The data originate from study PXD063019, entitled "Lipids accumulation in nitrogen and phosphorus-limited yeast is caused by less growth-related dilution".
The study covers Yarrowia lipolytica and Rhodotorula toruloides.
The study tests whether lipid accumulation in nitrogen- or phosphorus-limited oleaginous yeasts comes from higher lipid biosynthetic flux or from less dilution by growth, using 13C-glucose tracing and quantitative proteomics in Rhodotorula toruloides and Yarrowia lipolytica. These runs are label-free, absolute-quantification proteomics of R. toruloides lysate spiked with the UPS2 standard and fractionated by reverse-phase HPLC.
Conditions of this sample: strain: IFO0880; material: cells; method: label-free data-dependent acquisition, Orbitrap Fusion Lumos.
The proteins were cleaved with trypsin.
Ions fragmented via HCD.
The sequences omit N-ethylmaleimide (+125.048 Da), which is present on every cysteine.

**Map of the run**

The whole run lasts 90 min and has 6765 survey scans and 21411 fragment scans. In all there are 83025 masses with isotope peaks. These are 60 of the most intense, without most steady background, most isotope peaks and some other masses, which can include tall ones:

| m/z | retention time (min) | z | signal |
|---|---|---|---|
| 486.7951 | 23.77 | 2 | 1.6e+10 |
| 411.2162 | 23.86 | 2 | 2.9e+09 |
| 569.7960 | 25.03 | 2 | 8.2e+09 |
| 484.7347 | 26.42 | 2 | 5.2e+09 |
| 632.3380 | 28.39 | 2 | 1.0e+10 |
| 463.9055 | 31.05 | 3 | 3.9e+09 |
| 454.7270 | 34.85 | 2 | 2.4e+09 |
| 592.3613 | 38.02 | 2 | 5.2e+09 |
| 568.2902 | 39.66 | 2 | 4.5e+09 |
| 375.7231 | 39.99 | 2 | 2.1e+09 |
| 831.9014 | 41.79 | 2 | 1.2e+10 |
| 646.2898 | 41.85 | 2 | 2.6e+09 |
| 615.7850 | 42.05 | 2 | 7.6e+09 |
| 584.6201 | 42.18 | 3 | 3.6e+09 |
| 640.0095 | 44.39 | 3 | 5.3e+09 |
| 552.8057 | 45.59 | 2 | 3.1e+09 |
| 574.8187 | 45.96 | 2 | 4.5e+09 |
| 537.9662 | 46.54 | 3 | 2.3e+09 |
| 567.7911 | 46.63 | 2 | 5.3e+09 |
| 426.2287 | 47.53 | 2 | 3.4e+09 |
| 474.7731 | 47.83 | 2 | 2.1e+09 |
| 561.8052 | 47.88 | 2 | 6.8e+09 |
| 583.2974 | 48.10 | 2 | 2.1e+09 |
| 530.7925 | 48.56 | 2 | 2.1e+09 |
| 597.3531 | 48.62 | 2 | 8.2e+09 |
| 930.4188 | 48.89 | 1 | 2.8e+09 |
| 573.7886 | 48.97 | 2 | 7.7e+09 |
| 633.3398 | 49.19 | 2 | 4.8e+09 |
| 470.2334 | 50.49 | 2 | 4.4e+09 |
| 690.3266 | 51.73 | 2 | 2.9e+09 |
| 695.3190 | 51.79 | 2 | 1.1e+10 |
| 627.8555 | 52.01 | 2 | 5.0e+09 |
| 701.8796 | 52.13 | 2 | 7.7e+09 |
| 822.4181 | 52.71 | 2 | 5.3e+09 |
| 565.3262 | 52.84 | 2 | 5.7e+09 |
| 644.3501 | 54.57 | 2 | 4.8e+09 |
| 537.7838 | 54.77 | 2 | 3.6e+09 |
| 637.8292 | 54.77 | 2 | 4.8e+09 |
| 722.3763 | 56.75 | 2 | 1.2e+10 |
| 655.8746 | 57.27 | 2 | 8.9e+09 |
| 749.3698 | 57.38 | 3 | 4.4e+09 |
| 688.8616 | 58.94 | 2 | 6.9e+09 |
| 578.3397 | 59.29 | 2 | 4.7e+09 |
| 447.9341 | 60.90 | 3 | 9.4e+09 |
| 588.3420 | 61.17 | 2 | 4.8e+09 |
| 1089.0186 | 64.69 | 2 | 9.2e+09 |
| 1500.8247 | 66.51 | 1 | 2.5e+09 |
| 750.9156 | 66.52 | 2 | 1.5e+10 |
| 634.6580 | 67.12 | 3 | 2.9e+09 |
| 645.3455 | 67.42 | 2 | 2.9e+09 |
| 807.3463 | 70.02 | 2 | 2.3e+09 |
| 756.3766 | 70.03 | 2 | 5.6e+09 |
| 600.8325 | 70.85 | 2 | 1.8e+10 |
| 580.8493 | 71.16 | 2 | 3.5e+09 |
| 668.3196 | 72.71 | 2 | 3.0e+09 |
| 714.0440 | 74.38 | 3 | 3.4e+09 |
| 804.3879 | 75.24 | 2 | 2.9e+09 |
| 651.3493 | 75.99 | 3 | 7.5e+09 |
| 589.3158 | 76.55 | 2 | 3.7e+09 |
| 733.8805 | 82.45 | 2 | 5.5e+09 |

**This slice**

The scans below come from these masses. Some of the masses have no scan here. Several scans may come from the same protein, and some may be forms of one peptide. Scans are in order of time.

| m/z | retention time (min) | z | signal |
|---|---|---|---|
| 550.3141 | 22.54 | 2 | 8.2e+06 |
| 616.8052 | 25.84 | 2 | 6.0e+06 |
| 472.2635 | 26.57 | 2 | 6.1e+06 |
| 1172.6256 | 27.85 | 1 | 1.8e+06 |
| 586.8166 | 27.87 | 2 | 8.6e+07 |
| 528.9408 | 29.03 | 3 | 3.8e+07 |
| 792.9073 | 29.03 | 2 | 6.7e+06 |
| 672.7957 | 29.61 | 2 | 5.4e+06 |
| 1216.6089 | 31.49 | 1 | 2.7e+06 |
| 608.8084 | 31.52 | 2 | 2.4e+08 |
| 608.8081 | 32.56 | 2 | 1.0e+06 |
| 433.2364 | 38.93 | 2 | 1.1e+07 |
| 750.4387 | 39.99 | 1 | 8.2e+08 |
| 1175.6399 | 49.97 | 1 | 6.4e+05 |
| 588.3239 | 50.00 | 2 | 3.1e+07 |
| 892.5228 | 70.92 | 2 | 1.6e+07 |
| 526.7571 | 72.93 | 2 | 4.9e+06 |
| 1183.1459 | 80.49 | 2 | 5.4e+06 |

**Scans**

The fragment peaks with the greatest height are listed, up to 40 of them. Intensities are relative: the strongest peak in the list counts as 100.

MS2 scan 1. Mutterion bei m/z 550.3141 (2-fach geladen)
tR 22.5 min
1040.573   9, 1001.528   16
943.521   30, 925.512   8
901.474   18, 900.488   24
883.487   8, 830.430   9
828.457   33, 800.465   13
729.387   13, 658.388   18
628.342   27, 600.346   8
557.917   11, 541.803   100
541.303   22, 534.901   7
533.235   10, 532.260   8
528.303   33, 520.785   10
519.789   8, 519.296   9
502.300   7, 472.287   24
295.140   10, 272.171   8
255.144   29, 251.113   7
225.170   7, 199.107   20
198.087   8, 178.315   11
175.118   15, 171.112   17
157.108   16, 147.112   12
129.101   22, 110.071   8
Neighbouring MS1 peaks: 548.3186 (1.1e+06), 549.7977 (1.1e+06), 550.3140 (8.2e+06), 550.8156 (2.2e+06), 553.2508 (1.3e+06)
Fragment matches: 157.108 -> y1-H2O | 175.118 -> y1 | 255.144 -> y2-NH3 | 272.171 -> y2 | 472.287 -> y4 | 541.303 -> p-H2O++ | 541.803 -> p-NH3++ | 600.346 -> a6 | 628.342 -> b6 | 729.387 -> b7 | 800.465 -> a8 | 828.457 -> b8 | 830.430 -> y8 | 925.512 -> b9 | 943.521 -> y9
Suggested sequence: RLTGAETVPR
Reliability: 99%

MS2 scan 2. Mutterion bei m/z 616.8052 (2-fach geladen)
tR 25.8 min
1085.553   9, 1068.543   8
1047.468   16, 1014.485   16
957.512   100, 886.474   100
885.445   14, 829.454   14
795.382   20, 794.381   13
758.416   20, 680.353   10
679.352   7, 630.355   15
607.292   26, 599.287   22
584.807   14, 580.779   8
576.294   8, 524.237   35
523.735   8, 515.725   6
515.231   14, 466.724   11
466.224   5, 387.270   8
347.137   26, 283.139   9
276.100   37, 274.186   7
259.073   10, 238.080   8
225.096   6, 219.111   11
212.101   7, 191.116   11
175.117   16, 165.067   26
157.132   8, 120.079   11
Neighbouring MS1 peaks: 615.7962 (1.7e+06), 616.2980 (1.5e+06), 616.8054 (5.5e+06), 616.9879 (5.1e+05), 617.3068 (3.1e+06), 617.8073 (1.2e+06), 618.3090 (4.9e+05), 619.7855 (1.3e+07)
Fragment matches: 175.117 -> y1 | 212.101 -> b2-CH4SO | 259.073 -> b2-NH3 | 274.186 -> y2 | 276.100 -> b2 | 283.139 -> b3-CH4SO | 347.137 -> b3 | 387.270 -> y3 | 584.807 -> p-CH4SO++ | 630.355 -> y5 | 758.416 -> y6 | 829.454 -> y7 | 886.474 -> y8 | 957.512 -> y9 | 1068.543 -> y10-NH3 | 1085.553 -> y10
Suggested sequence: M[+15.9949]QAGAQNELVR
Reliability: 99%

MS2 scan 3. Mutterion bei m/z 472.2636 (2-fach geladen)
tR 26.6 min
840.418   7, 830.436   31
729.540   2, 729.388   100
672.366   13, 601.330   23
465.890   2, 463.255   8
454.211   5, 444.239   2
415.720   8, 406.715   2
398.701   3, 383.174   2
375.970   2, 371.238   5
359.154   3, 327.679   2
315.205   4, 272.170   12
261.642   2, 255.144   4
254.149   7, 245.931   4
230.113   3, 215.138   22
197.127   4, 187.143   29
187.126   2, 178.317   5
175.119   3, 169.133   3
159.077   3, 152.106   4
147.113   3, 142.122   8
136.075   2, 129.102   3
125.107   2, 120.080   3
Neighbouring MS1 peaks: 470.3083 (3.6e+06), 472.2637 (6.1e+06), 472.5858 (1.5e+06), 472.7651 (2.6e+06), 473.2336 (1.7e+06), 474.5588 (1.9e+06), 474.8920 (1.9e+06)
Against scan 1, this peptide measures about 156.10 Da lighter. Recurring here: scan 1's y1, y2 and y8.
Fragment matches: 159.077 -> int TG | 175.119 -> y1 | 187.143 -> a2 | 197.127 -> b2-H2O | 215.138 -> b2 | 230.113 -> int TGA | 254.149 -> b3-H2O | 255.144 -> y2-NH3 | 272.170 -> y2 | 327.679 -> y6-H2O++ | 359.154 -> int TGAE | 371.238 -> y3 | 406.715 -> y8-H2O++ | 415.720 -> y8++ | 463.255 -> p-H2O++ | 601.330 -> y5 | 729.388 -> y7 | 830.436 -> y8
Suggested sequence: LTGAETVPR
Reliability: 99%

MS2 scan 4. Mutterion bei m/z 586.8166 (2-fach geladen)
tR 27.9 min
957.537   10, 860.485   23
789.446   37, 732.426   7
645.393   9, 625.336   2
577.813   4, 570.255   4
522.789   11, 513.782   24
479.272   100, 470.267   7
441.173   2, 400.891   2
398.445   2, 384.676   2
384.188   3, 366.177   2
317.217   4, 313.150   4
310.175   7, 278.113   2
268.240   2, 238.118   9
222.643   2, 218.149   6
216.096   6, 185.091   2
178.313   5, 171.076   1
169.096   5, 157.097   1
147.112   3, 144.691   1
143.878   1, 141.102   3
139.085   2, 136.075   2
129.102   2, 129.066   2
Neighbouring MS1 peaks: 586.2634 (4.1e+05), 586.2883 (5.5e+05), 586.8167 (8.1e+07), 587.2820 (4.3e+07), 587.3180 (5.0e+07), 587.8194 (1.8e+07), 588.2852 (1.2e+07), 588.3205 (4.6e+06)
Fragment matches: 129.066 -> b2 | 129.102 -> y1-H2O | 141.102 -> int PA-CO | 147.112 -> y1 | 157.097 -> int SP-CO | 169.096 -> int PA | 185.091 -> int SP | 216.096 -> b3 | 218.149 -> y2 | 313.150 -> b4 | 317.217 -> y3 | 366.177 -> b5-H2O | 384.188 -> b5 | 470.267 -> y11-H2O++ | 479.272 -> y11++ | 513.782 -> y12-H2O++ | 522.789 -> y12++ | 577.813 -> p-H2O++ | 645.393 -> y7 | 732.426 -> y8 | 789.446 -> y9 | 860.485 -> y10 | 957.537 -> y11
Suggested sequence: AGSPAGSGSALVAK
Reliability: 99%

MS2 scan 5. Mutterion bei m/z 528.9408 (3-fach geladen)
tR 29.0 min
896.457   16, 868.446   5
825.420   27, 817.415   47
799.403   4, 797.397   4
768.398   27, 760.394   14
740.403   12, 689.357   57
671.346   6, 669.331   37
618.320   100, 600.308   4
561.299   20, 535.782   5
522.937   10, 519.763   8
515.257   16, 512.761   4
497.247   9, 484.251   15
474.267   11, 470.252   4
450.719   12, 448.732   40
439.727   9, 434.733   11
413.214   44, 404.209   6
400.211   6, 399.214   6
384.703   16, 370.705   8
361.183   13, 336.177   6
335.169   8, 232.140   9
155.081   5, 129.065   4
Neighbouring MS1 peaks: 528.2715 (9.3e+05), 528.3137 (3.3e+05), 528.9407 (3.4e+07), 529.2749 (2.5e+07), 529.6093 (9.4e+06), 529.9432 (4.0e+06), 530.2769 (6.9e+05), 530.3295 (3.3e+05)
Fragment matches: 129.065 -> int GA | 155.081 -> int PG | 232.140 -> y2 | 335.169 -> b7++ | 336.177 -> y7-H2O++ | 361.183 -> y3 | 384.703 -> b8++ | 404.209 -> b9-H2O++ | 413.214 -> b9++ | 439.727 -> b10-H2O++ | 448.732 -> b10++ | 474.267 -> y4 | 484.251 -> b11++ | 497.247 -> b5-H2O | 512.761 -> b12++ | 515.257 -> b5 | 522.937 -> p-H2O+++ | 535.782 -> y12++ | 561.299 -> y5 | 600.308 -> y6-H2O | 618.320 -> y6 | 669.331 -> b7 | 671.346 -> y15++ | 689.357 -> y7 | 740.403 -> a8 | 760.394 -> y8 | 768.398 -> b8 | 799.403 -> y9-H2O | 817.415 -> y9 | 825.420 -> b9 | 896.457 -> b10
Suggested sequence: SRSPSPGVGAAGSIEGR
Reliability: 99%

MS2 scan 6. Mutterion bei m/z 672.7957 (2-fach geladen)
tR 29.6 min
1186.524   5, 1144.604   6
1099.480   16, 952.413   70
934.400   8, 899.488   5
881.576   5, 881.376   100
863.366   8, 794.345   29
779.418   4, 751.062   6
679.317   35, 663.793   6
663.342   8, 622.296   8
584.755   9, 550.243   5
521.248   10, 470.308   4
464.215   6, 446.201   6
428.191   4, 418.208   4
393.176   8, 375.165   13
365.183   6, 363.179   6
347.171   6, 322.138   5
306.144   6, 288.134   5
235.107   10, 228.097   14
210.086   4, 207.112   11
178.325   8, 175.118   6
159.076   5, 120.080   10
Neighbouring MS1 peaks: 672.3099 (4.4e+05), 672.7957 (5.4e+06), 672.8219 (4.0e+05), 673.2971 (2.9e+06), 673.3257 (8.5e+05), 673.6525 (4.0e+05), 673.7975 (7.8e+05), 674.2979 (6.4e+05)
Fragment matches: 120.080 -> Imm-F | 159.076 -> b2 | 175.118 -> y1 | 207.112 -> int SF-CO | 228.097 -> b3-H2O | 235.107 -> int SF | 288.134 -> int SFA-H2O | 306.144 -> int SFA | 322.138 -> int SSF | 363.179 -> y3 | 365.183 -> a4 | 375.165 -> b4-H2O | 393.176 -> b4 | 446.201 -> b5-H2O | 464.215 -> b5 | 521.248 -> y5 | 550.243 -> y11++ | 584.755 -> y12-H2O++ | 622.296 -> y6 | 663.793 -> p-H2O++ | 679.317 -> y7 | 794.345 -> y8 | 863.366 -> y9-H2O | 881.376 -> y9 | 934.400 -> y10-H2O | 952.413 -> y10 | 1099.480 -> y11
Suggested sequence: ASSFASN[+0.9840]GTSAGMR
Reliability: 99%

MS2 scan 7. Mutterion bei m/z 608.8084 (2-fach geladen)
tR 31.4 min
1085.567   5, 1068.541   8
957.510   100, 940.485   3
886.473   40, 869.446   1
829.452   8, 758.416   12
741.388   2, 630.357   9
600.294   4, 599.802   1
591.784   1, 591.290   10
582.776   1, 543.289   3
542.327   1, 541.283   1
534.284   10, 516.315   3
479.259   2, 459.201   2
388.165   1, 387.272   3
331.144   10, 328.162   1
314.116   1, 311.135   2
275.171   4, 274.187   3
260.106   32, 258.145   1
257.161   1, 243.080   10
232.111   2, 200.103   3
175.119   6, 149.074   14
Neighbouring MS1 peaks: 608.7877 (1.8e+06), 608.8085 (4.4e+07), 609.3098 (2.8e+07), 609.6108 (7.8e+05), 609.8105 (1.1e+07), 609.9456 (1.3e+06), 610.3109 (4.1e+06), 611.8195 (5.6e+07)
Against scan 2, the neutral mass is about 15.99 Da lighter. Recurring here: that scan's y2, y3, y5, y6, y7, y8, y9 and y10. Shifted by that mass: scan 2's b2 to 260.106, b3 to 331.144.
Fragment matches: 175.119 -> y1 | 200.103 -> int QA | 232.111 -> a2 | 243.080 -> b2-NH3 | 257.161 -> y2-NH3 | 260.106 -> b2 | 274.187 -> y2 | 314.116 -> b3-NH3 | 328.162 -> int QAGA | 331.144 -> b3 | 387.272 -> y3 | 388.165 -> b4 | 459.201 -> b5 | 479.259 -> y9++ | 516.315 -> y4 | 534.284 -> y10-H2O++ | 543.289 -> y10++ | 599.802 -> p-H2O++ | 600.294 -> p-NH3++ | 630.357 -> y5 | 741.388 -> y6-NH3 | 758.416 -> y6 | 829.452 -> y7 | 869.446 -> y8-NH3 | 886.473 -> y8 | 940.485 -> y9-NH3 | 957.510 -> y9 | 1068.541 -> y10-NH3 | 1085.567 -> y10
Suggested sequence: MQAGAQNELVR
Reliability: 99%

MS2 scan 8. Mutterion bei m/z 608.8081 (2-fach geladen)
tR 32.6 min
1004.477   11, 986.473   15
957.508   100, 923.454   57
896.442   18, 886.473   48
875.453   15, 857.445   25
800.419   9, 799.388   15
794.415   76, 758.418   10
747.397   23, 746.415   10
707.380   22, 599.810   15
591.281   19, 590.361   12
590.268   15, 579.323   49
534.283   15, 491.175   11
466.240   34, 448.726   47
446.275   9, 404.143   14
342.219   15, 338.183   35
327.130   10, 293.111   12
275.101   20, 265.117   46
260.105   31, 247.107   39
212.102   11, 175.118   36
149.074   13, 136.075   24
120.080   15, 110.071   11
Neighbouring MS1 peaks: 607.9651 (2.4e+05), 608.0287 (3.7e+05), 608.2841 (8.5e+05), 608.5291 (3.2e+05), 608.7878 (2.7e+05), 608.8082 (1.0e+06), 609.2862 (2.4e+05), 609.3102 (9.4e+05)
Same precursor as scan 7. The peaks in common include scan 7's b2, y1, y6, y8 and y9.
Fragment matches: 175.118 -> y1 | 260.105 -> b2 | 534.283 -> y10-H2O++ | 758.418 -> y6 | 886.473 -> y8 | 957.508 -> y9
Suggested sequence: MQAGAQNELVR
Reliability: 90%

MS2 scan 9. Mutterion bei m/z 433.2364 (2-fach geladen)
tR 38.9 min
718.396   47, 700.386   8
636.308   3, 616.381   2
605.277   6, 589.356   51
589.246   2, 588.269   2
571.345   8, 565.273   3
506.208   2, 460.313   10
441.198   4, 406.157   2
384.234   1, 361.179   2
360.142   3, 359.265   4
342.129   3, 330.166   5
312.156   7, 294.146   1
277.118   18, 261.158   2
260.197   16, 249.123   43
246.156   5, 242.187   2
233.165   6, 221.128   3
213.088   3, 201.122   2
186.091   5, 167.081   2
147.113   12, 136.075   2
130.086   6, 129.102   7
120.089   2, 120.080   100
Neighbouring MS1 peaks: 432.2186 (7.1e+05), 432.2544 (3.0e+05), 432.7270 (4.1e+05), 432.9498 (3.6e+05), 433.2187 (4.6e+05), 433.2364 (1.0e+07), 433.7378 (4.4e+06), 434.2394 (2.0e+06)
Fragment matches: 120.080 -> Imm-F | 129.102 -> y1-H2O | 130.086 -> y1-NH3 | 147.113 -> y1 | 201.122 -> int TV | 242.187 -> y2-H2O | 249.123 -> a2 | 260.197 -> y2 | 277.118 -> b2 | 312.156 -> int ETV-H2O | 330.166 -> int ETV | 342.129 -> int EET-H2O | 359.265 -> y3 | 360.142 -> int EET | 406.157 -> b3 | 460.313 -> y4 | 571.345 -> y5-H2O | 588.269 -> b5-H2O | 589.356 -> y5 | 700.386 -> y6-H2O | 718.396 -> y6
Suggested sequence: FEETVLK
Reliability: 99%

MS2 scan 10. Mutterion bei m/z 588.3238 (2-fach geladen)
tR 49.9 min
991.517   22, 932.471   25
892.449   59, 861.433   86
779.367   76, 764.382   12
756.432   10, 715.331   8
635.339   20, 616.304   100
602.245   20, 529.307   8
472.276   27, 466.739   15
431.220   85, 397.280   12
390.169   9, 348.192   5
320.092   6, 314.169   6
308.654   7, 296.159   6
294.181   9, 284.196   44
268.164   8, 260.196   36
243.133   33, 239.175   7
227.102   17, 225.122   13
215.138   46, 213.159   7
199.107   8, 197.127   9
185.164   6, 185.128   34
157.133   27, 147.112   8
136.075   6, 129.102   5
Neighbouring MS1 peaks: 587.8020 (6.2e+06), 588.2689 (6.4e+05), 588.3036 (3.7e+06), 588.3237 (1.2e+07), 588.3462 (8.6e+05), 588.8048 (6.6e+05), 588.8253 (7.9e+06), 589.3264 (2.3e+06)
Fragment matches: 136.075 -> Imm-Y | 157.133 -> a2 | 185.128 -> b2 | 185.164 -> int LV-CO | 199.107 -> int PE-CO | 213.159 -> int LV | 227.102 -> int PE | 284.196 -> b3 | 308.654 -> y5++ | 397.280 -> b4 | 616.304 -> y5 | 779.367 -> y6 | 892.449 -> y7 | 991.517 -> y8
Suggested sequence: ALVLYPESQR
Reliability: 85%
Alternatives: something else, 15%

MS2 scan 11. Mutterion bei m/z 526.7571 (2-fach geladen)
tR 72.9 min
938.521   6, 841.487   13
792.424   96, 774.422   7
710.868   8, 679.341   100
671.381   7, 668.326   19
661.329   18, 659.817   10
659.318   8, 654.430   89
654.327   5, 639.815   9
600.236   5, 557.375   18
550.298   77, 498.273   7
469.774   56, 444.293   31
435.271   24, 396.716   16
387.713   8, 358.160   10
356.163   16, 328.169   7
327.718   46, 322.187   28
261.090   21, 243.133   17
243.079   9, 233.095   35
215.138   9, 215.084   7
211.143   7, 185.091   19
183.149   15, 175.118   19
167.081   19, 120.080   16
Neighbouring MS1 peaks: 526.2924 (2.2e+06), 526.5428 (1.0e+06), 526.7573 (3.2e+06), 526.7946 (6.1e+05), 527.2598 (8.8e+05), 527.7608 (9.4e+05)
Fragment matches: 120.080 -> Imm-F | 175.118 -> y1 | 215.138 -> int LE-CO | 233.095 -> a2 | 243.079 -> b2-H2O | 243.133 -> int LE | 261.090 -> b2 | 322.187 -> y2 | 356.163 -> b3-H2O | 358.160 -> int LED | 387.713 -> y6-H2O++ | 396.716 -> y6++ | 435.271 -> y3 | 550.298 -> y4 | 600.236 -> b5-H2O | 661.329 -> y5-H2O | 679.341 -> y5 | 792.424 -> y6
Suggested sequence: EMLEDIFR
Reliability: 99%

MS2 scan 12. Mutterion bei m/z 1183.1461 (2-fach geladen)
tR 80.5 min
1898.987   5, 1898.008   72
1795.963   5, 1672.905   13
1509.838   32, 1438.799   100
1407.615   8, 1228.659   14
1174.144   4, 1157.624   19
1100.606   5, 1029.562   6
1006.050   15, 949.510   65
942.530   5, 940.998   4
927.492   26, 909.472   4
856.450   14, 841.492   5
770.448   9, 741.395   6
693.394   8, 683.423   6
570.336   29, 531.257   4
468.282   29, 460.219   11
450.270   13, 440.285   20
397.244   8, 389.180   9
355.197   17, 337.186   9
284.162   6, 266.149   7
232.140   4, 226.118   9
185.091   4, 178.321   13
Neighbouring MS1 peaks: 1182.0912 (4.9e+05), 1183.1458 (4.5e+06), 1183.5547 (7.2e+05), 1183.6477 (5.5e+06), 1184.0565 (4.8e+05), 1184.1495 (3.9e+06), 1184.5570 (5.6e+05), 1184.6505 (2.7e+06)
Fragment matches: 185.091 -> int PS | 226.118 -> int PQ | 232.140 -> y2 | 266.149 -> int PSV-H2O | 284.162 -> int PSV | 337.186 -> b4-H2O | 355.197 -> b4 | 389.180 -> int PQY | 397.244 -> int PSVL | 440.285 -> a5 | 450.270 -> b5-H2O | 460.219 -> int PQYA | 468.282 -> b5 | 570.336 -> y5 | 683.423 -> y6 | 693.394 -> b7 | 770.448 -> y7 | 841.492 -> y8 | 856.450 -> b8 | 909.472 -> b9-H2O | 927.492 -> b9 | 940.998 -> y19-NH3++ | 942.530 -> y9 | 949.510 -> y19++ | 1006.050 -> y20++ | 1029.562 -> y10 | 1100.606 -> y11 | 1157.624 -> y12 | 1174.144 -> p-H2O++ | 1228.659 -> y13 | 1438.799 -> y15 | 1509.838 -> y16 | 1672.905 -> y17 | 1795.963 -> b19 | 1898.008 -> y19
Suggested sequence: APSVLPQYAPLAGASTASLPLQGR
Reliability: 99%

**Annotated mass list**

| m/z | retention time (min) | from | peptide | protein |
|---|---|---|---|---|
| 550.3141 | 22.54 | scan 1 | RLTGAETVPR | Alkaline-phosphatase-like, core domain-containing protein (A0A0K3CFL9) |
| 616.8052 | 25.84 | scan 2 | M[+15.9949]QAGAQNELVR | BY PROTMAP: gi|472581858|gb|EMS19573.1| cytochrome b mrna processing protein, CBP4 [Rhodosporidium toruloides NP11] gi|647402597|emb|CDR48830.1| RHTO0S20e02300g1_1 [Rhodosporidium toruloides] (A0A0K3CUK6) |
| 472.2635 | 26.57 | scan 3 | LTGAETVPR | Alkaline-phosphatase-like, core domain-containing protein (A0A0K3CFL9) |
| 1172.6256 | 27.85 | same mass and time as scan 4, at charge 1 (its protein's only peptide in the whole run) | AGSPAGSGSALVAK | FGENESH: predicted gene_8.213 protein (A0A0K3CIM6) (rests on one peptide) |
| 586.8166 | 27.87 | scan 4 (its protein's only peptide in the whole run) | AGSPAGSGSALVAK | FGENESH: predicted gene_8.213 protein (A0A0K3CIM6) (rests on one peptide) |
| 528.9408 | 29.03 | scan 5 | SRSPSPGVGAAGSIEGR | Uncharacterized protein (A0A2T0A656) |
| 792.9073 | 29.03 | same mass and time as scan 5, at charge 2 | SRSPSPGVGAAGSIEGR | Uncharacterized protein (A0A2T0A656) |
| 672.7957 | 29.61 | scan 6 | ASSFASN[+0.9840]GTSAGMR | Uncharacterized protein (A0A2T0A656) |
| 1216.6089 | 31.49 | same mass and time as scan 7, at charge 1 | MQAGAQNELVR | BY PROTMAP: gi|472581858|gb|EMS19573.1| cytochrome b mrna processing protein, CBP4 [Rhodosporidium toruloides NP11] gi|647402597|emb|CDR48830.1| RHTO0S20e02300g1_1 [Rhodosporidium toruloides] (A0A0K3CUK6) |
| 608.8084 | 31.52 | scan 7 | MQAGAQNELVR | BY PROTMAP: gi|472581858|gb|EMS19573.1| cytochrome b mrna processing protein, CBP4 [Rhodosporidium toruloides NP11] gi|647402597|emb|CDR48830.1| RHTO0S20e02300g1_1 [Rhodosporidium toruloides] (A0A0K3CUK6) |
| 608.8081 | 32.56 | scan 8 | MQAGAQNELVR | BY PROTMAP: gi|472581858|gb|EMS19573.1| cytochrome b mrna processing protein, CBP4 [Rhodosporidium toruloides NP11] gi|647402597|emb|CDR48830.1| RHTO0S20e02300g1_1 [Rhodosporidium toruloides] (A0A0K3CUK6) |
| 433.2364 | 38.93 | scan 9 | FEETVLK | FGENESH: predicted gene_9.364 protein (A0A0K3CKD7) |
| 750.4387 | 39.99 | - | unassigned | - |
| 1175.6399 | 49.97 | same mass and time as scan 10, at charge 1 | ALVLYPESQR | BY PROTMAP: gi|472587058|gb|EMS24557.1| tubulin-tyrosine ligase [Rhodosporidium toruloides NP11] gi|647394757|emb|CDR35991.1| RHTO0S01e11716g1_1 [Rhodosporidium toruloides] (A0A0K3CDV9) |
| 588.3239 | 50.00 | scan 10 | ALVLYPESQR | BY PROTMAP: gi|472587058|gb|EMS24557.1| tubulin-tyrosine ligase [Rhodosporidium toruloides NP11] gi|647394757|emb|CDR35991.1| RHTO0S01e11716g1_1 [Rhodosporidium toruloides] (A0A0K3CDV9) |
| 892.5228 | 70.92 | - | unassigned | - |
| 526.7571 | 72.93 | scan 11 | EMLEDIFR | BY PROTMAP: gi|472587058|gb|EMS24557.1| tubulin-tyrosine ligase [Rhodosporidium toruloides NP11] gi|647394757|emb|CDR35991.1| RHTO0S01e11716g1_1 [Rhodosporidium toruloides] (A0A0K3CDV9) |
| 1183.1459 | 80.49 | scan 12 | APSVLPQYAPLAGASTASLPLQGR | Alkaline-phosphatase-like, core domain-containing protein (A0A0K3CFL9) |

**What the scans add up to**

- Scans 1, 3 and 12: 3 peptides of Alkaline-phosphatase-like, core domain-containing protein (FGENESH: predicted gene_6.140, A0A0K3CFL9). These scans cover residues 2-25 and 88-97 of its 649 residues.
- Scans 5 and 6: 2 peptides of Uncharacterized protein (AAT19DRAFT_16250, A0A2T0A656). These scans cover residues 738-751 and 806-822 of its 851 residues.
- Scans 10 and 11: 2 peptides of BY PROTMAP: gi|472587058|gb|EMS24557.1| tubulin-tyrosine ligase [Rhodosporidium toruloides NP11] gi|647394757|emb|CDR35991.1| RHTO0S01e11716g1_1 [Rhodosporidium toruloides] (FGENESH: predicted gene_2.376, A0A0K3CDV9). These scans cover residues 12-21 and 170-177 of its 465 residues.